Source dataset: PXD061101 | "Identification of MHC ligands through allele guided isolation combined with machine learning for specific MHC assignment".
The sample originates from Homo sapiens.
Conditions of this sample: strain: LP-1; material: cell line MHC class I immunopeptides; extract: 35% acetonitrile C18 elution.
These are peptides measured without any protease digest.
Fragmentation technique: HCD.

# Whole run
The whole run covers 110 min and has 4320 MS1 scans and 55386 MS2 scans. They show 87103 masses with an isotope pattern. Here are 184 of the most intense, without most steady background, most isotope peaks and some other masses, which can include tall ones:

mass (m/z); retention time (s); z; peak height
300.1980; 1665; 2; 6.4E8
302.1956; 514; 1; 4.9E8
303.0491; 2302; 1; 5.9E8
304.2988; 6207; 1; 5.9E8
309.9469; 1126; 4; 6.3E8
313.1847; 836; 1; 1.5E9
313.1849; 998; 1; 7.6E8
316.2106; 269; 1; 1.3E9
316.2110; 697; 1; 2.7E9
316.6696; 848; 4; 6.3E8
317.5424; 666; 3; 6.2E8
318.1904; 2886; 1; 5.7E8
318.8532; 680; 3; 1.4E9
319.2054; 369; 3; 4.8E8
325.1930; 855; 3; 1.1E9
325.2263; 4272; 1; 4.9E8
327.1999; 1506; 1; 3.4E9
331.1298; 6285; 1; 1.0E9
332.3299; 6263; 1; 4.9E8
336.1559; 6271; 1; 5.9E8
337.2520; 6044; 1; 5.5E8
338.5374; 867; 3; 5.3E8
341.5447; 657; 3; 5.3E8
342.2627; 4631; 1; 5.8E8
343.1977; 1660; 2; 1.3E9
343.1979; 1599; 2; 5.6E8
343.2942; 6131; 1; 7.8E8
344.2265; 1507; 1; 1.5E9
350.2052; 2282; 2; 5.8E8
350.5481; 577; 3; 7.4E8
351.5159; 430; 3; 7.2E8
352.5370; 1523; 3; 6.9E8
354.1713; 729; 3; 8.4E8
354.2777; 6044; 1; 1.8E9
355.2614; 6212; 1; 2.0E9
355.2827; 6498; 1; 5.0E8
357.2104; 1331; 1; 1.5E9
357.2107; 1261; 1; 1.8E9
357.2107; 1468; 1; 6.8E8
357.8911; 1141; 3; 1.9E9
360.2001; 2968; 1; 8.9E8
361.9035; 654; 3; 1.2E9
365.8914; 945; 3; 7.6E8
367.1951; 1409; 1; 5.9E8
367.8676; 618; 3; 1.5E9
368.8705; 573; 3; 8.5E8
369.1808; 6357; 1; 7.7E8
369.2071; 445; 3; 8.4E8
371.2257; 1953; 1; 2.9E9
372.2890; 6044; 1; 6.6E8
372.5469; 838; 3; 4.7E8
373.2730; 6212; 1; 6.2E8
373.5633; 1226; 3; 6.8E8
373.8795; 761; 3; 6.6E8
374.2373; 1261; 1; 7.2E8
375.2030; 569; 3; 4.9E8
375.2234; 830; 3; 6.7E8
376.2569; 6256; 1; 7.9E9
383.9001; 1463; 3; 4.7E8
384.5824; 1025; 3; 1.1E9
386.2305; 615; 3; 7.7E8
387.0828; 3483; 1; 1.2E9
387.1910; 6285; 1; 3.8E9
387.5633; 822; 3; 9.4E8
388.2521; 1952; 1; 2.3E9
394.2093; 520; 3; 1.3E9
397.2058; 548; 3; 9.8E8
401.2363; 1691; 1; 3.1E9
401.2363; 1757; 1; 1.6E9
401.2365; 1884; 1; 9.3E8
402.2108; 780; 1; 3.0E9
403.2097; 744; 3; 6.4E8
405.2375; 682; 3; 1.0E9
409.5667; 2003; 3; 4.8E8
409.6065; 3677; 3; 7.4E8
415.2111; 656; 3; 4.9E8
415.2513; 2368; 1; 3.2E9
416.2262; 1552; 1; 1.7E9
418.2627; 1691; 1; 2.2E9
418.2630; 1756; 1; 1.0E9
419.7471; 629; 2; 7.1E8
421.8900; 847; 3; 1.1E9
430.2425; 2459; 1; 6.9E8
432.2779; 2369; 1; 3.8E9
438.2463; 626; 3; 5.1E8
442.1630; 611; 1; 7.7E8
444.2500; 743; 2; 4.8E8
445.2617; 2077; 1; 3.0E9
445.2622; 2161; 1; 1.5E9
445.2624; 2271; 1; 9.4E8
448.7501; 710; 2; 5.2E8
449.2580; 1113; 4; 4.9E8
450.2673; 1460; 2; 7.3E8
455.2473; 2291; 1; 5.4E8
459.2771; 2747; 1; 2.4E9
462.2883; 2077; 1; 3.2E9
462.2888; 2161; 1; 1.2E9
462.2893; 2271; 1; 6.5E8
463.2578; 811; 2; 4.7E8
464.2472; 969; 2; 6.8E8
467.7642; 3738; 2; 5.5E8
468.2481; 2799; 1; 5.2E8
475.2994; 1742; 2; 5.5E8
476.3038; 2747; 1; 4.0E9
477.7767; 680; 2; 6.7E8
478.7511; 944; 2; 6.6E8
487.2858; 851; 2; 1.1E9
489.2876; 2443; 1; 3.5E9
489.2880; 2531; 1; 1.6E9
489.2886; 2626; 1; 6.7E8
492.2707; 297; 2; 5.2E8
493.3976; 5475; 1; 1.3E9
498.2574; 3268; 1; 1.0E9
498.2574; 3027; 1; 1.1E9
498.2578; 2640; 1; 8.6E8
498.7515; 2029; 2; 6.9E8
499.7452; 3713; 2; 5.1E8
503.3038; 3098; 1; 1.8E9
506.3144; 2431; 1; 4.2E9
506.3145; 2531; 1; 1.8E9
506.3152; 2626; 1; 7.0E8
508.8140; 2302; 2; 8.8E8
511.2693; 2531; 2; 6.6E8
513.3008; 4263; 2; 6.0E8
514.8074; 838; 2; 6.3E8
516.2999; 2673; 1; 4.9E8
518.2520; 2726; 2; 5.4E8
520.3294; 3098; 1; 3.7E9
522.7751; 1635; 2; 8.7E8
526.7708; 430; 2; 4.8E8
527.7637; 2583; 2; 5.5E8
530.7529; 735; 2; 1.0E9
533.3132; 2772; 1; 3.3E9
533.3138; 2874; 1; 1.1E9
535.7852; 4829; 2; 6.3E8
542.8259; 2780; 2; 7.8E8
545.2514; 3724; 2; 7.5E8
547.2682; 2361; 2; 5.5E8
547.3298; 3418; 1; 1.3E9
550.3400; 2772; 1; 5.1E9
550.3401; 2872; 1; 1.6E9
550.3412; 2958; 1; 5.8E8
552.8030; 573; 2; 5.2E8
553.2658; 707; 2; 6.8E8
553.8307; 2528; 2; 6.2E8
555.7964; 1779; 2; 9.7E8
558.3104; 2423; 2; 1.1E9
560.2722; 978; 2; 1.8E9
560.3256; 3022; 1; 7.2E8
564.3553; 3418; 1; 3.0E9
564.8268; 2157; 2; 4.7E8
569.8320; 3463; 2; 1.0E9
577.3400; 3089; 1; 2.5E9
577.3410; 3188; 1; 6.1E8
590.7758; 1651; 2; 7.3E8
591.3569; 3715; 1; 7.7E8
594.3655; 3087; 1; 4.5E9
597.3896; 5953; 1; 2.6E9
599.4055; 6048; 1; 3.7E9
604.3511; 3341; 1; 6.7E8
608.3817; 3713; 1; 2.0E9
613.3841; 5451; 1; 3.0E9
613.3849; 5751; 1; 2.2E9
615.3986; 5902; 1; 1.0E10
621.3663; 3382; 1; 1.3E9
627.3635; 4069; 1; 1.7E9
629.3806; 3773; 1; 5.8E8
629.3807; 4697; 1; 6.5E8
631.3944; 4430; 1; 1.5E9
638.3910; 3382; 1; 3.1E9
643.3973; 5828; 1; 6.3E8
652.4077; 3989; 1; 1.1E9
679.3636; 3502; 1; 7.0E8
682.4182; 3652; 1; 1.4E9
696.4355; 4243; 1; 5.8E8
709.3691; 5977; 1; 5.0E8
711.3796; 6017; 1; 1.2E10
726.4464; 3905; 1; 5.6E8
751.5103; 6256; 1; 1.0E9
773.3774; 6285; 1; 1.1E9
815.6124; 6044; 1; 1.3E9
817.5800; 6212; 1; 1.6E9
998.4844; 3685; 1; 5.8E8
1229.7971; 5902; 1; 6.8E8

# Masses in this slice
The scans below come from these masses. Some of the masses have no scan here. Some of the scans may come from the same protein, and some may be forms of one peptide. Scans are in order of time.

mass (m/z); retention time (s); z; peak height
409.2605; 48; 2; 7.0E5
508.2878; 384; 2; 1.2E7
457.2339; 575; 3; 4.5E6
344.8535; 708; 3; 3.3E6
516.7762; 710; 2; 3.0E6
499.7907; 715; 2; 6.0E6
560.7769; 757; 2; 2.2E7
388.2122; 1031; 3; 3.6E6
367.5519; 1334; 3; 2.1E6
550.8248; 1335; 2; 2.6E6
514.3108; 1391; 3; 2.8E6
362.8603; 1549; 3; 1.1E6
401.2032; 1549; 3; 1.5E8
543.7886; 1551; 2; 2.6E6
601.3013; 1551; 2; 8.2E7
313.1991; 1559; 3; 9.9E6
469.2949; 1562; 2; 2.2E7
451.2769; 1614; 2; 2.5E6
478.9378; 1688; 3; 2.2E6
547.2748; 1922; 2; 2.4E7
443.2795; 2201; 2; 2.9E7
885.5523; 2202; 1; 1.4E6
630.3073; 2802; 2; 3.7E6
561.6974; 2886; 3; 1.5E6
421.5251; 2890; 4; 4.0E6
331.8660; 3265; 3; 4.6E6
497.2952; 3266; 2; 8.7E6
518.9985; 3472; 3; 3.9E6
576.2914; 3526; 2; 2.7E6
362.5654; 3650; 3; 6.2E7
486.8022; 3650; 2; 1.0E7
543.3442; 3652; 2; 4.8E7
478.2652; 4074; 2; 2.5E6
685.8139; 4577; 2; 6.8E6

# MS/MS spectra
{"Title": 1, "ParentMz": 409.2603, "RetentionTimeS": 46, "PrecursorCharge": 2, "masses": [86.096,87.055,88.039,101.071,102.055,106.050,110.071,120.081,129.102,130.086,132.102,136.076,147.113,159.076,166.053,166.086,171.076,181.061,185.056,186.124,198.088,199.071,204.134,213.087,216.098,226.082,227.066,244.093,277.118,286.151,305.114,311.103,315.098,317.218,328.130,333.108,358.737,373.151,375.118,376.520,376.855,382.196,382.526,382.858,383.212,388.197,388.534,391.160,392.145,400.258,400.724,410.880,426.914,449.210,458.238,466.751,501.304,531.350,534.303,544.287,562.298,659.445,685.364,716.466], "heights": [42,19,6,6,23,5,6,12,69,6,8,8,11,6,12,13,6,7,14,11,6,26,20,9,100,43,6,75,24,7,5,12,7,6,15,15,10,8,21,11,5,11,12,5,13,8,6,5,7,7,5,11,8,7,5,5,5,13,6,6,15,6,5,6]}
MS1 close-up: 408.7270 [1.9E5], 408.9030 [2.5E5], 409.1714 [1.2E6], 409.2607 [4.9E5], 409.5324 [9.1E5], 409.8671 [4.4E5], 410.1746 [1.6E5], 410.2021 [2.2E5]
Peak identities: 147.113 (y1 +K), 204.134 (y2 +G), 317.218 (y3 +I), 531.350 (y5 +TL), 659.445 (y6 +K), 716.466 (y7 +G), 358.737 (y7++), 159.076 (b2 +TG), 501.304 (b5 +KTL), 129.102 (y1-H2O), 130.086 (y1-NH3), 186.124 (y2-H2O), 400.258 (prec-H2O++), 86.096 (imm. L/I)
Likeliest peptide: TGKTLIGK
ID confidence: firm
Protein: Fidgetin-like protein 1 (FIGNL1, Q6PIW4)

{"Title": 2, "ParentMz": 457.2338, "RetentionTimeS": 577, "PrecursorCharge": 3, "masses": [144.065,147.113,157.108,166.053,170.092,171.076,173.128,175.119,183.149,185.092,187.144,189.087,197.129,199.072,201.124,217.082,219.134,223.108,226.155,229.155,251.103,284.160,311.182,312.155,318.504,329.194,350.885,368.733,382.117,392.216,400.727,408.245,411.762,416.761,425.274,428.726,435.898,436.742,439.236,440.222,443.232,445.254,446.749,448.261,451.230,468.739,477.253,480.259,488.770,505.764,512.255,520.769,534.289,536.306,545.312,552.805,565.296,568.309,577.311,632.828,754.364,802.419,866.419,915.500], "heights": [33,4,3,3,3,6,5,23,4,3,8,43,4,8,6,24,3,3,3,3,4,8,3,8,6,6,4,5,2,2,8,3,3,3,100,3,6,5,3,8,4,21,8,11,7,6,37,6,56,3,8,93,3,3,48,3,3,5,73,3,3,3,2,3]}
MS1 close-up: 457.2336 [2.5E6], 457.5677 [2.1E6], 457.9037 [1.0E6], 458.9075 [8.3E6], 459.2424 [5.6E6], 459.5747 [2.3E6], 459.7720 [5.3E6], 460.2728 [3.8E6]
Peak identities: nothing assigned
Likeliest peptide: not identified

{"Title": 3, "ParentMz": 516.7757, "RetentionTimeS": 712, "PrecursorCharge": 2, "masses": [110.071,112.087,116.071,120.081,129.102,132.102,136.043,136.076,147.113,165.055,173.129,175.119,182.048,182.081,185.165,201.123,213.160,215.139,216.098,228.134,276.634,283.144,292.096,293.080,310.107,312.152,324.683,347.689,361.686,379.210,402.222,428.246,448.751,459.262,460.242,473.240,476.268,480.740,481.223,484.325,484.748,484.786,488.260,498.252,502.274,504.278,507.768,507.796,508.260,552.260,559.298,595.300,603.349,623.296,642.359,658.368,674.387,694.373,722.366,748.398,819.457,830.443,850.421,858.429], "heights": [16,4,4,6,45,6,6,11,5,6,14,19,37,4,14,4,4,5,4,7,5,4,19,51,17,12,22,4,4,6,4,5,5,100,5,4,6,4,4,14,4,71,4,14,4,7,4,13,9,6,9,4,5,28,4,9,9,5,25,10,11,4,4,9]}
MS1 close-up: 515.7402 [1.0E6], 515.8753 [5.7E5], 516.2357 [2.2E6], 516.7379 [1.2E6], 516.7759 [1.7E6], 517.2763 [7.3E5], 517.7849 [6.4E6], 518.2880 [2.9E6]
Peak identities: 175.119 (y1 +R), 504.278 (y4 +LSE), 603.349 (y5 +V), 674.387 (y6 +A), 459.262 (y8++ +SR), 642.359 (b6), 858.429 (b8 +SE), 830.443 (a8), 507.768 (prec-H2O++), 508.260 (prec-NH3++), 112.087 (imm. R-NH3)
Likeliest peptide: DSRAVLSER
ID confidence: firm
Protein: A-kinase anchor protein 8-like (AKAP8L, Q9ULX6)

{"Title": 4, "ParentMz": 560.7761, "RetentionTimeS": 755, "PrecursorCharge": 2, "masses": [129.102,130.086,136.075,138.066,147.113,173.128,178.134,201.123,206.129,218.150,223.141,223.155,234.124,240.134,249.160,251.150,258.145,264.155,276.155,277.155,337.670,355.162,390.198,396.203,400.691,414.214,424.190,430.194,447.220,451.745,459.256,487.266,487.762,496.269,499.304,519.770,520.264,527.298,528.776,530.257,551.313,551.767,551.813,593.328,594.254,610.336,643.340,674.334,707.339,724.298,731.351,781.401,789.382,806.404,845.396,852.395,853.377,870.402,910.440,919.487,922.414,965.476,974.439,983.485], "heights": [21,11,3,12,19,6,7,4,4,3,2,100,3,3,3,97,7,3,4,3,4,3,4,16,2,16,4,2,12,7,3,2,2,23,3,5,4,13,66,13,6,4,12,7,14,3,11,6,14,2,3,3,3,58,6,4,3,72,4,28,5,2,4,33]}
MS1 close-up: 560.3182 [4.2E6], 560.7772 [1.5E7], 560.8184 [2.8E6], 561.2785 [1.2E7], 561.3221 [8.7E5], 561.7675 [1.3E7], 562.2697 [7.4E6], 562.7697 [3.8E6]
Peak identities: 147.113 (y1 +K), 276.155 (y2 +E), 390.198 (y3 +N), 447.220 (y4 +G), 594.254 (y5 +M(+15.99)), 707.339 (y6 +I), 870.402 (y7 +Y), 983.485 (y8 +L), 251.150 (b2 +HL), 414.214 (b3 +Y), 527.298 (b4 +I), 264.155 (b4++), 674.334 (b5 +M(+15.99)), 337.670 (b5++), 731.351 (b6 +G), 845.396 (b7 +N), 974.439 (b8 +E), 129.102 (y1-H2O), 130.086 (y1-NH3), 258.145 (y2-H2O), 430.194 (y4-NH3), 530.257 (y5-CH4SO), 643.340 (y6-CH4SO), 806.404 (y7-CH4SO), 852.395 (y7-H2O), 853.377 (y7-NH3), 919.487 (y8-CH4SO), 965.476 (y8-H2O), 396.203 (b3-H2O), 610.336 (b5-CH4SO), 781.401 (b7-CH4SO), 910.440 (b8-CH4SO), 223.155 (a2), 499.304 (a4), 528.776 (prec-CH4SO++), 551.767 (prec-H2O++), 249.160 (LY-CO internal), 277.155 (LY internal), 424.190 (YIM(+15.99) internal), 136.075 (imm. Y)
Likeliest peptide: HLYIM(+15.99)GNEK
ID confidence: firm
Protein: Hepatocyte growth factor (HGF, P14210)

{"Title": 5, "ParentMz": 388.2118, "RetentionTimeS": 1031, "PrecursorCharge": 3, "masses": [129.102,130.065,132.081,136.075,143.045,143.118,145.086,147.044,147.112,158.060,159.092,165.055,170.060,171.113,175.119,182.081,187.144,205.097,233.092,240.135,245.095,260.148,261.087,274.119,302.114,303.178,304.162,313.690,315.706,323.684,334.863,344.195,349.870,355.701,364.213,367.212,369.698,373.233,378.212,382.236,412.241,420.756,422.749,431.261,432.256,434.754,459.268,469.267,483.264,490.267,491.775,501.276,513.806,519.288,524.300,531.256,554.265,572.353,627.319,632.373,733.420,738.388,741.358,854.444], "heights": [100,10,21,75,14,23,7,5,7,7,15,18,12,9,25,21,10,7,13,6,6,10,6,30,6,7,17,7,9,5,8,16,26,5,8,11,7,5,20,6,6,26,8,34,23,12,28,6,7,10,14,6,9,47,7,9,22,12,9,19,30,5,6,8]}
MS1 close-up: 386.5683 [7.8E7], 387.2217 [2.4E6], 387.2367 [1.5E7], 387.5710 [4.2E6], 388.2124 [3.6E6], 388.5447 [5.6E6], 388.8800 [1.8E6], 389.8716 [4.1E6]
Peak identities: 175.119 (y1 +R), 304.162 (y2 +E), 432.256 (y3 +K), 519.288 (y4 +S), 260.148 (y4++), 632.373 (y5 +I), 733.420 (y6 +T), 367.212 (y6++), 431.261 (y7++ +K), 524.300 (y8++ +W), 349.870 (y8+++), 302.114 (b2 +DW), 531.256 (b4 +KT), 501.276 (y4-H2O), 422.749 (y7-NH3++), 627.319 (b5-NH3), 274.119 (a2), 159.092 (imm. W)
Likeliest peptide: DWKTISKER
ID confidence: firm
Protein: Endophilin-B2 (SH3GLB2, Q9NR46)

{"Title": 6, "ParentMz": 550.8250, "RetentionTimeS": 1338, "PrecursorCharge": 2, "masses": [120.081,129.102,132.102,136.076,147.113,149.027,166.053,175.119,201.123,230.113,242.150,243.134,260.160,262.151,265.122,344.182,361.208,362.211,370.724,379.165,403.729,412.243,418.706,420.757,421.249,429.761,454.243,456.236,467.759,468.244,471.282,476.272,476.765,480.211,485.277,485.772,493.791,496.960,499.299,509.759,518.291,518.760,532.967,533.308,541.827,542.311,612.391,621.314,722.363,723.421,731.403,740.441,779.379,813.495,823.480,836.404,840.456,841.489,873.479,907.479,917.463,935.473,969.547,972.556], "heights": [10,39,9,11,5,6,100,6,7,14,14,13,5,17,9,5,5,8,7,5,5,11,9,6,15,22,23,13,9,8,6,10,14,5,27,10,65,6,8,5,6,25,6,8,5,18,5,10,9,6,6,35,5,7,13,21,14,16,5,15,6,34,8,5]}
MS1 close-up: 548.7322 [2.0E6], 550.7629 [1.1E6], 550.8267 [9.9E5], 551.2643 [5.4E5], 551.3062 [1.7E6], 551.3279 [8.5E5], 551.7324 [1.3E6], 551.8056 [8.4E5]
Peak identities: 132.102 (y1 +L), 260.160 (y2 +Q), 361.208 (y3 +T), 873.479 (y7), 499.299 (b4), 740.441 (b6 +LQ), 370.724 (b6++), 841.489 (b7 +T), 421.249 (b7++), 969.547 (b8 +Q), 485.277 (b8++), 242.150 (y2-H2O), 243.134 (y2-NH3), 344.182 (y3-NH3), 723.421 (b6-NH3), 362.211 (b6-NH3++), 823.480 (b7-H2O), 412.243 (b7-H2O++), 476.272 (b8-H2O++), 476.765 (b8-NH3++), 813.495 (a7), 542.311 (prec-NH3++)
Likeliest peptide: KVRDLQTQL
ID confidence: firm
Protein: Golgin subfamily A member 4 (GOLGA4, Q13439)

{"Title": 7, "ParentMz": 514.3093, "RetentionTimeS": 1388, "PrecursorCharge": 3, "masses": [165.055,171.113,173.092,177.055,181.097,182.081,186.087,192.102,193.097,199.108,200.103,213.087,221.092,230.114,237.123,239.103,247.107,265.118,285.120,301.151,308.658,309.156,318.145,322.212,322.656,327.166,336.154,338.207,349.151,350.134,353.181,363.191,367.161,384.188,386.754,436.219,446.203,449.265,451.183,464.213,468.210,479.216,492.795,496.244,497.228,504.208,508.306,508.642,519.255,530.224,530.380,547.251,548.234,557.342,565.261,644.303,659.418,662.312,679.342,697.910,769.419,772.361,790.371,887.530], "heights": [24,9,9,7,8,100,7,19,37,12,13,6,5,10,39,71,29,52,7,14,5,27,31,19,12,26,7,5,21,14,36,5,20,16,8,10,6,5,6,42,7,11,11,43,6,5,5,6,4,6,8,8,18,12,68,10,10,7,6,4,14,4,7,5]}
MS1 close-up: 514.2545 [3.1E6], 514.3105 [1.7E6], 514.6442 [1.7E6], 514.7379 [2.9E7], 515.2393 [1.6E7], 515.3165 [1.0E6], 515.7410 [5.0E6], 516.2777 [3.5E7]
Peak identities: 530.380 (y4), 659.418 (y5 +E), 386.754 (y6++ +L), 887.530 (y7 +D), 492.795 (y8++ +P), 557.342 (b5), 769.419 (b7 +PD), 697.910 (b12++), 508.306 (prec-H2O+++), 508.642 (prec-H2O+++ isotope)
Likeliest peptide: RVLSTPDLEVRKK
ID confidence: good
Protein: Coatomer subunit beta (COPB1, P53618)
Likely co-fragmented peptide: YTAQPTQGY (2+), giving 182.081 (y1), 239.103 (y2), 265.118 (b2), 336.154 (b3), 367.161 (y3), 464.213 (b4), 468.210 (y4), 565.261 (y5), 662.312 (b6), 790.371 (b7)

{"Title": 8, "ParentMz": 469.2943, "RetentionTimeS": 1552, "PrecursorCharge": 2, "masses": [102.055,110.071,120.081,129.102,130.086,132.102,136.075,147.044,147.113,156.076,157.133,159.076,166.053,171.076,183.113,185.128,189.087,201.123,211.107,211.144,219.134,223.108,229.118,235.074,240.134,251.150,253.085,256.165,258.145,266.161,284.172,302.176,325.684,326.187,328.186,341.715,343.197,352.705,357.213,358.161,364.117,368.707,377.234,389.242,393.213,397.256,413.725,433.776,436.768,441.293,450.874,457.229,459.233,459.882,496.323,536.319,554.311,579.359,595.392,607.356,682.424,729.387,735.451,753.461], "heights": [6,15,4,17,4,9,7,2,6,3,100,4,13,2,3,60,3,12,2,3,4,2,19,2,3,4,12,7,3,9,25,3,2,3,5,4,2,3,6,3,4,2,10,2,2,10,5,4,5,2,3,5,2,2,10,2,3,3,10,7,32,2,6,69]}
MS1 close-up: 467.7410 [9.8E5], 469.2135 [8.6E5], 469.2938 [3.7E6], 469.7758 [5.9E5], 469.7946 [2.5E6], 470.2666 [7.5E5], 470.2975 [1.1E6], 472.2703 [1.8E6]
Peak identities: 147.113 (y1 +K), 284.172 (y2 +H), 397.256 (y3 +I), 496.323 (y4 +V), 595.392 (y5 +V), 682.424 (y6 +S), 341.715 (y6++), 753.461 (y7 +A), 377.234 (y7++), 433.776 (y8++ +L), 185.128 (b2 +AL), 256.165 (b3 +A), 343.197 (b4 +S), 129.102 (y1-H2O), 130.086 (y1-NH3), 266.161 (y2-H2O), 735.451 (y7-H2O), 157.133 (a2), 159.076 (AS internal), 240.134 (ASV-H2O internal), 251.150 (IH internal), 258.145 (ASV internal), 357.213 (ASVV internal), 110.071 (imm. H)
Likeliest peptide: ALASVVIHK
ID confidence: firm
Protein: Fidgetin-like protein 1 (FIGNL1, Q6PIW4)

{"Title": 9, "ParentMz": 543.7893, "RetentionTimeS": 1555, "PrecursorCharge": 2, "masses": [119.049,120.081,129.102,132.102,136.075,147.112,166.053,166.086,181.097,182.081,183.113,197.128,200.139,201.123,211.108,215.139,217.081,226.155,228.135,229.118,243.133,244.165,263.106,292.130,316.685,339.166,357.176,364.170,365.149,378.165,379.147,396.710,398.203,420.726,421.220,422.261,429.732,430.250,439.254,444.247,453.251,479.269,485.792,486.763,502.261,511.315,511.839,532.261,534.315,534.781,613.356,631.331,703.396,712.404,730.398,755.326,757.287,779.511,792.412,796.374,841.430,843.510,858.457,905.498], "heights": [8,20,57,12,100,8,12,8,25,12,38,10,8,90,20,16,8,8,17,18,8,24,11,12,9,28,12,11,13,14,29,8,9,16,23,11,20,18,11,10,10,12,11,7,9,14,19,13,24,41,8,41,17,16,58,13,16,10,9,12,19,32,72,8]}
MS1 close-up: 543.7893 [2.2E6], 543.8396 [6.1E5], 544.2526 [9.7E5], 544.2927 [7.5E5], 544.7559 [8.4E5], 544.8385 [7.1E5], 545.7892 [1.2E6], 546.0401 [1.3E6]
Peak identities: 182.081 (y1 +Y), 532.261 (y4 +RGH), 631.331 (y5 +V), 730.398 (y6 +V), 858.457 (y7 +Q), 429.732 (y7++), 479.269 (y8++ +V), 229.118 (b2 +EV), 357.176 (b3 +Q), 905.498 (b8), 453.251 (b8++), 841.430 (y7-NH3), 421.220 (y7-NH3++), 211.108 (b2-H2O), 339.166 (b3-H2O), 444.247 (b8-H2O++), 201.123 (a2), 534.781 (prec-H2O++), 200.139 (VQ-CO internal), 228.135 (VQ internal), 136.075 (imm. Y)
Likeliest peptide: EVQVVRGHY
ID confidence: firm
Protein: Ribosomal protein uL24-like (RPL26L1, Q9UNX3) (or a close relative)

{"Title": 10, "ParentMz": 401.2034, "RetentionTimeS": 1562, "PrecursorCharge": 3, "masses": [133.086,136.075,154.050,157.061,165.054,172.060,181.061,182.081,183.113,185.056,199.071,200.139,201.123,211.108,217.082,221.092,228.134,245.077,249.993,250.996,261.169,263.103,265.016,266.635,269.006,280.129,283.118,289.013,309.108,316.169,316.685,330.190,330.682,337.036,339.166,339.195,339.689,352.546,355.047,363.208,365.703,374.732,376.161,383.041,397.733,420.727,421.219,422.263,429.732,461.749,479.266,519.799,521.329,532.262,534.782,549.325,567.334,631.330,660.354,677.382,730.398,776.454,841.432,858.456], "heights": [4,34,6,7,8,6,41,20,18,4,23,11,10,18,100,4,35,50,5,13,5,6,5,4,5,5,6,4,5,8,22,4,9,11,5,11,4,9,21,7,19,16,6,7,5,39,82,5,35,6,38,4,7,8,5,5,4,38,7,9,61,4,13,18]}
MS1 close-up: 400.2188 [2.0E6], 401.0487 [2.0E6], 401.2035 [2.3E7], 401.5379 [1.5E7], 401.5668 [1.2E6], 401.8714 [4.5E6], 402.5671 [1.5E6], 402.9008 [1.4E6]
Against scan 9, this peptide measures about 115.02 Da heavier. Shared peaks include scan 9's y1, y4, y5, y6, y7, y7++ and y8++.
Peak identities: 182.081 (y1 +Y), 376.161 (y3 +GH), 532.262 (y4 +R), 266.635 (y4++), 631.330 (y5 +V), 316.169 (y5++), 730.398 (y6 +V), 365.703 (y6++), 858.456 (y7 +Q), 429.732 (y7++), 479.266 (y8++ +V), 245.077 (b2 +DE), 841.432 (y7-NH3), 421.219 (y7-NH3++), 534.782 (y9-H2O++), 217.082 (a2), 200.139 (VQ-CO internal), 228.134 (VQ internal), 136.075 (imm. Y)
Likeliest peptide: DEVQVVRGHY
ID confidence: firm
Protein: Ribosomal protein uL24-like (RPL26L1, Q9UNX3) (or a close relative)

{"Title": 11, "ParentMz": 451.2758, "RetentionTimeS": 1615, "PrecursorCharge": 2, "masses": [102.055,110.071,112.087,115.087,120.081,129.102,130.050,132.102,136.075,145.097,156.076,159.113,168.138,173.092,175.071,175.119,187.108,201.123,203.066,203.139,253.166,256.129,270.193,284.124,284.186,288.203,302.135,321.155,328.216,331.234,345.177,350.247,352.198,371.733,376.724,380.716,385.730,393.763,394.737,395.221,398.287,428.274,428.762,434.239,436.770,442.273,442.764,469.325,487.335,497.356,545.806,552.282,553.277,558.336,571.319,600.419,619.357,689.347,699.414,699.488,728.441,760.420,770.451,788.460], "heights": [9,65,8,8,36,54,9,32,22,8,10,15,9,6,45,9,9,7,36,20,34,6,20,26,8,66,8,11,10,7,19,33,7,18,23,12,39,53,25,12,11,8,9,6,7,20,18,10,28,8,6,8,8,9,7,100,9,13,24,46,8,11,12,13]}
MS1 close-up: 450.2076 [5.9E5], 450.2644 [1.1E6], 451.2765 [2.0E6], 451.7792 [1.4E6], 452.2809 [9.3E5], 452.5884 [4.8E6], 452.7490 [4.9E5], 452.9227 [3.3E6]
Peak identities: 132.102 (y1 +L), 203.139 (y2 +A), 331.234 (y3 +K), 487.335 (y4 +R), 600.419 (y5 +L), 699.488 (y6 +V), 350.247 (y6++), 393.763 (y7++ +S), 203.066 (b2 +DS), 302.135 (b3 +V), 571.319 (b5 +LR), 699.414 (b6 +K), 770.451 (b7 +A), 385.730 (b7++), 469.325 (y4-H2O), 284.124 (b3-H2O), 376.724 (b7-H2O++), 175.071 (a2), 442.273 (prec-H2O++), 442.764 (prec-NH3++), 159.113 (SV-CO internal), 187.108 (SV internal), 270.193 (LR internal), 398.287 (LRK internal), 497.356 (VLRK internal), 112.087 (imm. R-NH3)
Likeliest peptide: DSVLRKAL
ID confidence: firm
Protein: Ubiquitin thioesterase ZRANB1 (ZRANB1, Q9UGI0)

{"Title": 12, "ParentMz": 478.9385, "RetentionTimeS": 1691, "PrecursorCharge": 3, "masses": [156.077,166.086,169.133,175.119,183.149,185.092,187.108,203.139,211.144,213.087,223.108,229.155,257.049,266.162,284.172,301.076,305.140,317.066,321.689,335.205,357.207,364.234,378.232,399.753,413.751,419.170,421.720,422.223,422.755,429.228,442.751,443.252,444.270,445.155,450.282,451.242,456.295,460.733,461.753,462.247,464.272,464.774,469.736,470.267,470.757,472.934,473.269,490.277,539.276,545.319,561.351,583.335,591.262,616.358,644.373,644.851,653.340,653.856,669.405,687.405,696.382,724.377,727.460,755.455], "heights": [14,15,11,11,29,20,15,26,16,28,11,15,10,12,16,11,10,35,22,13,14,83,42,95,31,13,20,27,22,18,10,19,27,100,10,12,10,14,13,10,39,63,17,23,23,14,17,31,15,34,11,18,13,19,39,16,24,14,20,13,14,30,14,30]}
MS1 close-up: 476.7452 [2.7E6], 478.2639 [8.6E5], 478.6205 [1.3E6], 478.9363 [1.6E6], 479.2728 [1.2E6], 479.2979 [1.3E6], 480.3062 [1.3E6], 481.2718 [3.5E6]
Peak identities: 284.172 (y2 +HK), 583.335 (y4 +WI), 473.269 (y7++ +YAK), 490.277 (b4), 653.340 (b5 +Y), 724.377 (b6 +A), 644.851 (b10++), 266.162 (y2-H2O), 696.382 (a6), 472.934 (prec-H2O+++)
Likeliest peptide: RVAYYAKWIHK
ID confidence: good
Protein: Hepatocyte growth factor (HGF, P14210)

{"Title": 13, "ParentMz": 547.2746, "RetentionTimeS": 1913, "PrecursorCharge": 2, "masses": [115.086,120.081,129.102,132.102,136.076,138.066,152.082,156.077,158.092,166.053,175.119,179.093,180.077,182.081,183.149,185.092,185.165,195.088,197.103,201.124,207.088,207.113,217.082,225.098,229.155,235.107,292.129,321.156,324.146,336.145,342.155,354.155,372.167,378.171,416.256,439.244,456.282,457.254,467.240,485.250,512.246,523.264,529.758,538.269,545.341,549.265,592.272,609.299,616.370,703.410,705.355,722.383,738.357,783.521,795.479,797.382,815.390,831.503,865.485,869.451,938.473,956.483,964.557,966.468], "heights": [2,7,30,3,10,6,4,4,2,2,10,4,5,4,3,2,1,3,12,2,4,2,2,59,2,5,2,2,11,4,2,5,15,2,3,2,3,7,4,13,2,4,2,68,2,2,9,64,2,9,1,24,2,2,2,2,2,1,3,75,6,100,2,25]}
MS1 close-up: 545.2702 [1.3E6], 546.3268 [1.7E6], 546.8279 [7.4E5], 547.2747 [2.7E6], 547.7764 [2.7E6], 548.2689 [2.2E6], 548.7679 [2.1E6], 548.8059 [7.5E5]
Peak identities: 175.119 (y1 +R), 512.246 (y4 +SSY), 609.299 (y5 +P), 722.383 (y6 +L), 869.451 (y7 +F), 956.483 (y8 +S), 225.098 (b2 +HS), 372.167 (b3 +F), 485.250 (b4 +L), 158.092 (y1-NH3), 321.156 (y2-NH3), 592.272 (y5-NH3), 705.355 (y6-NH3), 938.473 (y8-H2O), 207.088 (b2-H2O), 354.155 (b3-H2O), 467.240 (b4-H2O), 738.357 (b7-H2O), 197.103 (a2), 457.254 (a4), 538.269 (prec-H2O++), 185.092 (PS internal), 207.113 (SF-CO internal), 235.107 (SF internal), 120.081 (imm. F), 136.076 (imm. Y)
Likeliest peptide: HSFLPSSYR
ID confidence: firm
Protein: Hepatocyte growth factor (HGF, P14210)

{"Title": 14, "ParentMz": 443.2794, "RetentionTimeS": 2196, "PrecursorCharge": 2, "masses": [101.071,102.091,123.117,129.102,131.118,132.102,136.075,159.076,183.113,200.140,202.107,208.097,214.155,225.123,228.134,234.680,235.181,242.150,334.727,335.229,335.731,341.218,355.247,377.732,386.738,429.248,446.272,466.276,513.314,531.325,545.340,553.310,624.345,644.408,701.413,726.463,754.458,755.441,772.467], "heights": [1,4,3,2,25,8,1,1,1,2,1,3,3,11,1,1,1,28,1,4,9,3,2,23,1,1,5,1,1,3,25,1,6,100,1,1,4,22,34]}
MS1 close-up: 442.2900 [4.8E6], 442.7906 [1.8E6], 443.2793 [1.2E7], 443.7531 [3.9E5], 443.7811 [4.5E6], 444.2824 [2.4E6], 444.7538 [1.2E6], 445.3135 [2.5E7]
Peak identities: 132.102 (y1 +L), 446.272 (y4 +RSA), 545.340 (y5 +V), 644.408 (y6 +V), 772.467 (y7 +Q), 386.738 (y7++), 242.150 (b2 +IQ), 341.218 (b3 +V), 754.458 (b7), 377.732 (b7++), 429.248 (y4-NH3), 755.441 (y7-NH3), 225.123 (b2-NH3), 214.155 (a2), 726.463 (a7), 159.076 (SA internal), 200.140 (QV-CO internal), 228.134 (QV internal), 355.247 (VVR internal), 101.071 (imm. Q)
Likeliest peptide: IQVVRSAL
ID confidence: firm
Protein: Ribosome quality control complex subunit NEMF (NEMF, O60524)

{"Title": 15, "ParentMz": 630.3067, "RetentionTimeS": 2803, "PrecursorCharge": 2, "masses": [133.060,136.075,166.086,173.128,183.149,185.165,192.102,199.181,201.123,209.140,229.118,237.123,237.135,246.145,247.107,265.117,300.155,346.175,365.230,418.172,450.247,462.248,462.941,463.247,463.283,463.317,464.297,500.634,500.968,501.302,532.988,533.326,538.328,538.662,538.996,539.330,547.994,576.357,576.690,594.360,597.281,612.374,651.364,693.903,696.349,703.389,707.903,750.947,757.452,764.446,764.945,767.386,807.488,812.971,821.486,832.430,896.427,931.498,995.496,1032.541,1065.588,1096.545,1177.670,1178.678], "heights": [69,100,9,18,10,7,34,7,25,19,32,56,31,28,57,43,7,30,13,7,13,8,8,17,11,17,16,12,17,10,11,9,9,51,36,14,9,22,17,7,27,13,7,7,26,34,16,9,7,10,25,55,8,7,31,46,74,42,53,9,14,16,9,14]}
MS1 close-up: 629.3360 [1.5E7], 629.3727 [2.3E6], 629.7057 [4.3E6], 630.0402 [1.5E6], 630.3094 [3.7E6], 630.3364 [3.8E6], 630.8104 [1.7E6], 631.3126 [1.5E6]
Peak identities: 166.086 (y1 +F), 450.247 (y3 +RQ), 597.281 (y4 +M(+15.99)), 696.349 (y5 +V), 767.386 (y6 +A), 896.427 (y7 +E), 995.496 (y8 +V), 1096.545 (y9 +T), 265.117 (b2 +YT), 703.389 (y6-CH4SO), 832.430 (y7-CH4SO), 931.498 (y8-CH4SO), 1032.541 (y9-CH4SO), 247.107 (b2-H2O), 346.175 (b3-H2O), 237.123 (a2), 300.155 (VEA internal), 136.075 (imm. Y)
Likeliest peptide: YTVEAVM(+15.99)RQF
ID confidence: firm
Protein: Ubiquitin-conjugating enzyme E2Q-like protein 1 (UBE2QL1, A1L167)

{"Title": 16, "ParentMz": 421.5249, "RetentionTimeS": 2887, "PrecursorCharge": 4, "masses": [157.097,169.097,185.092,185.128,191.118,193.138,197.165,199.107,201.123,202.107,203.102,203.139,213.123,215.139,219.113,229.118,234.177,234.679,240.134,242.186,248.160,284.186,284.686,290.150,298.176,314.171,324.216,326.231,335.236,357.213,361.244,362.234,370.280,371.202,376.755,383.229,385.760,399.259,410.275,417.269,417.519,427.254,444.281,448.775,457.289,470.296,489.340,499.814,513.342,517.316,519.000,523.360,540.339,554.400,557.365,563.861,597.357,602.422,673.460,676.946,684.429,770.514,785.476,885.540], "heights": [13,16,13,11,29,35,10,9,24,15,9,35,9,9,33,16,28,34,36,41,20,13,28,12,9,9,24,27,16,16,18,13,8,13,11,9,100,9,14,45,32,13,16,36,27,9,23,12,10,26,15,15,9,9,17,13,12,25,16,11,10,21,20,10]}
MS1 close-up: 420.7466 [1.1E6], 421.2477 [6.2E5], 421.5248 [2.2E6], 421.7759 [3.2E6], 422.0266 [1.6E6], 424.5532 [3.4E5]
Peak identities: 248.160 (y2 +KT), 361.244 (y3 +I), 489.340 (y4 +K), 602.422 (y5 +L), 673.460 (y6 +A), 770.514 (y7 +P), 385.760 (y7++), 885.540 (y8 +D), 499.814 (y9++ +I), 563.861 (y10++ +K), 676.946 (y12++ +LI), 519.000 (y14+++ +TT), 444.281 (b4), 557.365 (b5 +I), 457.289 (b8++ +KID), 376.755 (y7-H2O++), 213.123 (b2-NH3), 314.171 (b3-NH3), 157.097 (b3-H2O++), 427.254 (b4-NH3), 540.339 (b5-NH3), 448.775 (b8-NH3++), 417.269 (prec-NH3++++), 357.213 (KID internal), 370.280 (KIK internal), 410.275 (PALK internal), 470.296 (IKID internal), 523.360 (PALKI internal), 417.519 (prec-NH3++++ isotope)
Likeliest peptide: KTTLIKIDPALKIKT
ID confidence: firm
Protein: Hepatocyte growth factor (HGF, P14210)

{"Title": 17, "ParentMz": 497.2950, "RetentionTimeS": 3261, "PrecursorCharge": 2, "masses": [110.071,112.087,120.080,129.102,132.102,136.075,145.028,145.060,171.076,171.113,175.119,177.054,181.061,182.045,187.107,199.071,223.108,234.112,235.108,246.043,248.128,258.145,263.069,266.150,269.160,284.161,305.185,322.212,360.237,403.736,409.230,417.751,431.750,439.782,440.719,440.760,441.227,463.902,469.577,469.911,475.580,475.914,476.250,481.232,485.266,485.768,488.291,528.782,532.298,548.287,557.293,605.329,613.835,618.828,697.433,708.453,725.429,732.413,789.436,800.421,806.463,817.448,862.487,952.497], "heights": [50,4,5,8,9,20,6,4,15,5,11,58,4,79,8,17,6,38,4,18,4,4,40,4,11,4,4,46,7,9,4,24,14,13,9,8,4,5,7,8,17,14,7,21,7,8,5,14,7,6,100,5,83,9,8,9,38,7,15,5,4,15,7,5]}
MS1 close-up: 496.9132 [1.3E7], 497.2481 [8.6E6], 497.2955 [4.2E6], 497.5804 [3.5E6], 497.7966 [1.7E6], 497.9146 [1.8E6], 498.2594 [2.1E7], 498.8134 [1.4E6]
Peak identities: 132.102 (y1 +L), 269.160 (y2 +H), 708.453 (y6), 439.782 (y8++ +GL), 725.429 (b7), 862.487 (b8 +H), 431.750 (b8++), 145.060 (a2), 258.145 (a3), 697.433 (a7), 488.291 (prec-H2O++), 110.071 (imm. H), 112.087 (imm. R-NH3)
Likeliest peptide: DGLLRVAHL
ID confidence: good
Protein: Hepatocyte growth factor (HGF, P14210)

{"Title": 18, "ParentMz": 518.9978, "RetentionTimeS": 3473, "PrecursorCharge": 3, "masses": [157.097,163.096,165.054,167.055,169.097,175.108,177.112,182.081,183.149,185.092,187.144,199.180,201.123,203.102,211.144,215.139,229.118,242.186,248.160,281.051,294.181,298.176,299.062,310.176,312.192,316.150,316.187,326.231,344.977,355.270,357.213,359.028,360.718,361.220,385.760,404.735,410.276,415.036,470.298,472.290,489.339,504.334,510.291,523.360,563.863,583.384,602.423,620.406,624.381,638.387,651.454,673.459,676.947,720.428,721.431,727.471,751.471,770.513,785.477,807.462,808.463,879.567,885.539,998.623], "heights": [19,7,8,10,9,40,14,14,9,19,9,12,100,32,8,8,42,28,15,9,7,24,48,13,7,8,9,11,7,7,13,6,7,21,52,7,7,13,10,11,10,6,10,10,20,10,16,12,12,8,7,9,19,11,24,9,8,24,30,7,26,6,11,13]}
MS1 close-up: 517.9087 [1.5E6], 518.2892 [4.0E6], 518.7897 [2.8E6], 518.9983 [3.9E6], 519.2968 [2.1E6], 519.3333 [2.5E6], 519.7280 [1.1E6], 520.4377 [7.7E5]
Compared with scan 16, this peptide measures about 128.10 Da lighter. The peaks in common include scan 16's y4, y5, y6, y7, y7++, y8, y10++ and y12++. Shifted by that mass: that scan's b4 to 316.187 (b3 here).
Peak identities: 248.160 (y2 +KT), 489.339 (y4 +KI), 602.423 (y5 +L), 673.459 (y6 +A), 770.513 (y7 +P), 385.760 (y7++), 885.539 (y8 +D), 998.623 (y9 +I), 563.863 (y10++ +K), 620.406 (y11++ +I), 676.947 (y12++ +L), 727.471 (y13++ +T), 203.102 (b2 +TT), 316.187 (b3 +L), 785.477 (b7), 185.092 (b2-H2O), 298.176 (b3-H2O), 175.108 (a2), 355.270 (LIK internal), 357.213 (KID internal), 410.276 (PALK internal), 470.298 (IKID internal), 523.360 (PALKI internal), 651.454 (PALKIK internal)
Likeliest peptide: TTLIKIDPALKIKT
ID confidence: firm
Protein: Hepatocyte growth factor (HGF, P14210)

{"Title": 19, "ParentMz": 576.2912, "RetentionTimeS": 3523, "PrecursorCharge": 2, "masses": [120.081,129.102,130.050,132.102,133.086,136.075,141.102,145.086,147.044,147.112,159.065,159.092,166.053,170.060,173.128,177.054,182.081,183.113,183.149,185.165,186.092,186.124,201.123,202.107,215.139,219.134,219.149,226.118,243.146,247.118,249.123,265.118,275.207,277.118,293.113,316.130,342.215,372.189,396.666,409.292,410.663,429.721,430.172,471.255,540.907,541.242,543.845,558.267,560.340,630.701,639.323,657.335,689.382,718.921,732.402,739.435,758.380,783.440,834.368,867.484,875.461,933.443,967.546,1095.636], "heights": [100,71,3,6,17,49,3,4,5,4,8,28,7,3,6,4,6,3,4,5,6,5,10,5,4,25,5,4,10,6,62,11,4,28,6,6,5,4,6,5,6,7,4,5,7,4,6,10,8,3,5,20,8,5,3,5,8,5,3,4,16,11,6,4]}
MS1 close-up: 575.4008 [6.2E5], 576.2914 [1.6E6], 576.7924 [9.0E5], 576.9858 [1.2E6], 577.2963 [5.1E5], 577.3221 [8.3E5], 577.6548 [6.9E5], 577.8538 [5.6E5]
Peak identities: 219.134 (y2 +TV), 560.340 (y5 +NKV), 689.382 (y6 +E), 875.461 (y7 +W), 277.118 (b2 +FE), 933.443 (b7), 201.123 (y2-H2O), 215.139 (y4-NH3++), 429.721 (y7-NH3++), 249.123 (a2), 243.146 (NK internal), 316.130 (EW internal), 342.215 (NKV internal), 372.189 (ENK internal), 430.172 (WEN internal), 471.255 (ENKV internal), 558.267 (WENK internal), 120.081 (imm. F), 159.092 (imm. W)
Likeliest peptide: FEWENKVTV
ID confidence: firm
Protein: Coatomer subunit beta (COPB1, P53618)

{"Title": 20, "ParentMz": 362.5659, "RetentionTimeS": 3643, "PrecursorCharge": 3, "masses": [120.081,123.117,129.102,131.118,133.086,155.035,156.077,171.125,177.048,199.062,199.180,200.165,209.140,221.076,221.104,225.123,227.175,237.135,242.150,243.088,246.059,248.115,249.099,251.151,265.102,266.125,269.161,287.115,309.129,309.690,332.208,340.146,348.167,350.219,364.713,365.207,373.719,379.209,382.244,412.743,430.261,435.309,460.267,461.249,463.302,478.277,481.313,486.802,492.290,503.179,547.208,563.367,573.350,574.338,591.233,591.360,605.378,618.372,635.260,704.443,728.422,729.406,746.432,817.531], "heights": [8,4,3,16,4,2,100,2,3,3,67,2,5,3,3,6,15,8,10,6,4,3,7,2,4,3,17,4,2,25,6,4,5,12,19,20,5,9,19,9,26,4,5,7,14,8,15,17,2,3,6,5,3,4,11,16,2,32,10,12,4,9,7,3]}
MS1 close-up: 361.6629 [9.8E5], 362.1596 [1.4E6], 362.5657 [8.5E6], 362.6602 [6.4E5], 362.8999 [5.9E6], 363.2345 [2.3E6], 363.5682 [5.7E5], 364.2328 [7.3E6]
Peak identities: 156.077 (y1 +H), 269.161 (y2 +L), 382.244 (y3 +L), 481.313 (y4 +V), 618.372 (y5 +H), 309.690 (y5++), 746.432 (y6 +Q), 373.719 (y6++), 430.261 (y7++ +L), 486.802 (y8++ +L), 227.175 (b2 +LL), 605.378 (b5 +LQH), 704.443 (b6 +V), 817.531 (b7 +L), 251.151 (y2-H2O), 463.302 (y4-H2O), 729.406 (y6-NH3), 365.207 (y6-NH3++), 199.180 (a2), 209.140 (HV-CO internal), 237.135 (HV internal), 242.150 (LQ internal), 266.125 (QH internal), 350.219 (HVL internal), 379.209 (LQH internal), 478.277 (LQHV internal), 492.290 (LLQH internal)
Likeliest peptide: LLLQHVLLH
ID confidence: firm
Protein: Hepatocyte growth factor (HGF, P14210)

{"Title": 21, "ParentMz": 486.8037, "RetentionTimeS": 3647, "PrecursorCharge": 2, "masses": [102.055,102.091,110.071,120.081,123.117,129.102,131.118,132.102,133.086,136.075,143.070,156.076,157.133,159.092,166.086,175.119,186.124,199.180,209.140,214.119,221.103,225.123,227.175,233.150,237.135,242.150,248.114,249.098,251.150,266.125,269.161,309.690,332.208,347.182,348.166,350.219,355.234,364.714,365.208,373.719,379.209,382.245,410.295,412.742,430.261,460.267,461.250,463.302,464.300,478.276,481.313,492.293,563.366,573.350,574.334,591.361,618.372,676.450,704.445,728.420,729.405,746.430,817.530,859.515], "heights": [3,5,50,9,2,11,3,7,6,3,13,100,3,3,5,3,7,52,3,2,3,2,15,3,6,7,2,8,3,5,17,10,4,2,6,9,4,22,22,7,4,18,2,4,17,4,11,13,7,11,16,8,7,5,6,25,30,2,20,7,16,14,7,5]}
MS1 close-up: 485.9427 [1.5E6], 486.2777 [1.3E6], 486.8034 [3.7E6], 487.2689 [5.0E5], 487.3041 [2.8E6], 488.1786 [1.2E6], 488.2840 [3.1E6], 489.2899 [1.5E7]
Against scan 20, this peptide measures about 113.08 Da lighter. Recurring here: scan 20's y2, y3, y4, y5, y5++, y6, y6++ and y7++. Moved by the same mass: scan 20's b5 to 492.293 (b4 here), b6 to 591.361 (b5 here), b7 to 704.445 (b6 here).
Peak identities: 156.076 (y1 +H), 269.161 (y2 +L), 382.245 (y3 +L), 481.313 (y4 +V), 618.372 (y5 +H), 309.690 (y5++), 746.430 (y6 +Q), 373.719 (y6++), 859.515 (y7 +L), 430.261 (y7++), 227.175 (b2 +LL), 355.234 (b3 +Q), 492.293 (b4 +H), 591.361 (b5 +V), 704.445 (b6 +L), 817.530 (b7 +L), 251.150 (y2-H2O), 463.302 (y4-H2O), 729.405 (y6-NH3), 365.208 (y6-NH3++), 573.350 (b5-H2O), 574.334 (b5-NH3), 199.180 (a2), 464.300 (a4), 563.366 (a5), 676.450 (a6), 209.140 (HV-CO internal), 237.135 (HV internal), 242.150 (LQ internal), 266.125 (QH internal), 350.219 (HVL internal), 379.209 (LQH internal), 478.276 (LQHV internal), 110.071 (imm. H)
Likeliest peptide: LLQHVLLH
ID confidence: firm
Protein: Hepatocyte growth factor (HGF, P14210)

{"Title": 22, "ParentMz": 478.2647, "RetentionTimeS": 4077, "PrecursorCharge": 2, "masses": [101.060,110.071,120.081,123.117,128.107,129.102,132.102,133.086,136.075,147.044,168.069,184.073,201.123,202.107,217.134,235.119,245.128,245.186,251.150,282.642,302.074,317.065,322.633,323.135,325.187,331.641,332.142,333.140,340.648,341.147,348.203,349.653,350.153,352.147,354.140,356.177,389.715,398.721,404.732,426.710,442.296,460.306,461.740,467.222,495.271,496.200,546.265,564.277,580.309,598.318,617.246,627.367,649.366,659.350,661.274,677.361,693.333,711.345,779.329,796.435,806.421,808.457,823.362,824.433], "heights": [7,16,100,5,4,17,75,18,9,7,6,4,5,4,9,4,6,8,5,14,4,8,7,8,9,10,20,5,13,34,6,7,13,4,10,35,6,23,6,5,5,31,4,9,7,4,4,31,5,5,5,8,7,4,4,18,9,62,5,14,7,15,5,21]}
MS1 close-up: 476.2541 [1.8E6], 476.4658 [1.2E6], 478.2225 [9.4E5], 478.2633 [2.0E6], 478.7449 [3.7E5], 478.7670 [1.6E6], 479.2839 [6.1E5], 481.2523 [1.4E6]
Peak identities: nothing assigned
Likeliest peptide: no reliable match

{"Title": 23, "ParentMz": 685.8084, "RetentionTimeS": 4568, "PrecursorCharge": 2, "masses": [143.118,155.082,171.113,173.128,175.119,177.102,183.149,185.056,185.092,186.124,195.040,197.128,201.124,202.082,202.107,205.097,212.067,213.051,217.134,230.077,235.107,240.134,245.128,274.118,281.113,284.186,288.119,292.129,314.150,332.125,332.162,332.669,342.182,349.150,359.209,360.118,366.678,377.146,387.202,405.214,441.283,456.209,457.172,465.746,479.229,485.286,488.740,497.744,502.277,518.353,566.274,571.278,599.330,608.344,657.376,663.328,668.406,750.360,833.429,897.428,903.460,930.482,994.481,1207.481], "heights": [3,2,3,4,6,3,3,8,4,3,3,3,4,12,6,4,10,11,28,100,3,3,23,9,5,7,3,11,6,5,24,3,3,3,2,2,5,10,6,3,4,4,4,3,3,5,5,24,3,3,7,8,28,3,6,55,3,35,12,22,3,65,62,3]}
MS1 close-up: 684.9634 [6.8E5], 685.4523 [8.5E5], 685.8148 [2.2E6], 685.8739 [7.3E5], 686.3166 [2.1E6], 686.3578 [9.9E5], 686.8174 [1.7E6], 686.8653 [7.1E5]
Peak identities: 175.119 (y1 +R), 566.274 (y4 +PFM(+15.99)), 663.328 (y5 +P), 750.360 (y6 +S), 897.428 (y7 +F), 994.481 (y8 +P), 497.744 (y8++), 571.278 (y9++ +F), 230.077 (b2 +DN), 377.146 (b3 +F), 502.277 (y4-CH4SO), 599.330 (y5-CH4SO), 366.678 (y6-H2O++), 833.429 (y7-CH4SO), 930.482 (y8-CH4SO), 465.746 (y8-CH4SO++), 488.740 (y8-H2O++), 212.067 (b2-H2O), 213.051 (b2-NH3), 360.118 (b3-NH3), 457.172 (b4-NH3), 202.082 (a2), 349.150 (a3), 185.092 (SP internal), 217.134 (FP-CO internal), 235.107 (FS internal), 245.128 (FP internal), 314.150 (PFS-H2O internal), 332.162 (PFS internal), 342.182 (PPF internal), 479.229 (FPFS internal)
Likeliest peptide: DNFPFSPPFM(+15.99)R
ID confidence: good
Protein: Ubiquitin-conjugating enzyme E2Q-like protein 1 (UBE2QL1, A1L167)

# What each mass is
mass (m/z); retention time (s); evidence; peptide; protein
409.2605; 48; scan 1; TGKTLIGK; FIGNL1
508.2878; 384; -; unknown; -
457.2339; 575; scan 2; unknown; -
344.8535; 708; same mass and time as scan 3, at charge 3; DSRAVLSER; AKAP8L
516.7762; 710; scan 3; DSRAVLSER; AKAP8L
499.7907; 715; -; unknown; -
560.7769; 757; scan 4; HLYIM(+15.99)GNEK; HGF
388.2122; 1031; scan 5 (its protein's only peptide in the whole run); DWKTISKER; SH3GLB2 (rests on one peptide)
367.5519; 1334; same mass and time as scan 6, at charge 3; KVRDLQTQL; GOLGA4
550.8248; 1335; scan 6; KVRDLQTQL; GOLGA4
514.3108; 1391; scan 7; RVLSTPDLEVRKK; COPB1
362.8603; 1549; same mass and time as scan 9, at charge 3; EVQVVRGHY; RPL26L1 (or a close relative)
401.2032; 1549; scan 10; DEVQVVRGHY; RPL26L1 (or a close relative)
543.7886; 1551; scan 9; EVQVVRGHY; RPL26L1 (or a close relative)
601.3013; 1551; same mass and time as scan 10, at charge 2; DEVQVVRGHY; RPL26L1 (or a close relative)
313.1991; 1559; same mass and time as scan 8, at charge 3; ALASVVIHK; FIGNL1
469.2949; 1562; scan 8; ALASVVIHK; FIGNL1
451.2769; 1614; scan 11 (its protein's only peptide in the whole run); DSVLRKAL; ZRANB1 (rests on one peptide)
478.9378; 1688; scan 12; RVAYYAKWIHK; HGF
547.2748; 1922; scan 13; HSFLPSSYR; HGF
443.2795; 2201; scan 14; IQVVRSAL; NEMF
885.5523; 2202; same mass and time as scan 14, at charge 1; IQVVRSAL; NEMF
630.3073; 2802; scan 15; YTVEAVM(+15.99)RQF; UBE2QL1
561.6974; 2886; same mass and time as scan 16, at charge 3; KTTLIKIDPALKIKT; HGF
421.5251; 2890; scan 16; KTTLIKIDPALKIKT; HGF
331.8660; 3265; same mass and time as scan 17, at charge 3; DGLLRVAHL; HGF
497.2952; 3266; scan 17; DGLLRVAHL; HGF
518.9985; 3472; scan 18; TTLIKIDPALKIKT; HGF
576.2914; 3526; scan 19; FEWENKVTV; COPB1
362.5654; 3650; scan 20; LLLQHVLLH; HGF
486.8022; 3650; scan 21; LLQHVLLH; HGF
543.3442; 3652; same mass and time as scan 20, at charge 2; LLLQHVLLH; HGF
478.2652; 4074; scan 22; unknown; -
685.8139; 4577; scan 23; DNFPFSPPFM(+15.99)R; UBE2QL1

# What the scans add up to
- Scans 1 and 8: 2 peptides of Fidgetin-like protein 1 (FIGNL1, Q6PIW4). These scans cover residues 133-141 and 445-452 of its 674 residues.
- Scans 4, 12, 13, 16, 17, 18, 20 and 21: 8 peptides of Hepatocyte growth factor (HGF, P14210). These scans cover residues 10-18, 47-61, 160-168, 626-641 and 708-718 of its 728 residues.
- Scans 7 and 19: 2 peptides of Coatomer subunit beta (COPB1, P53618). These scans cover residues 327-339 and 847-855 of its 953 residues.
- Scans 9 and 10: 2 peptides of Ribosomal protein uL24-like (RPL26L1, Q9UNX3). These scans cover residues 53-62 of its 145 residues. Each could also come from a close relative.
- Scans 15 and 23: 2 peptides of Ubiquitin-conjugating enzyme E2Q-like protein 1 (UBE2QL1, A1L167). These scans cover residues 60-70 and 101-110 of its 161 residues.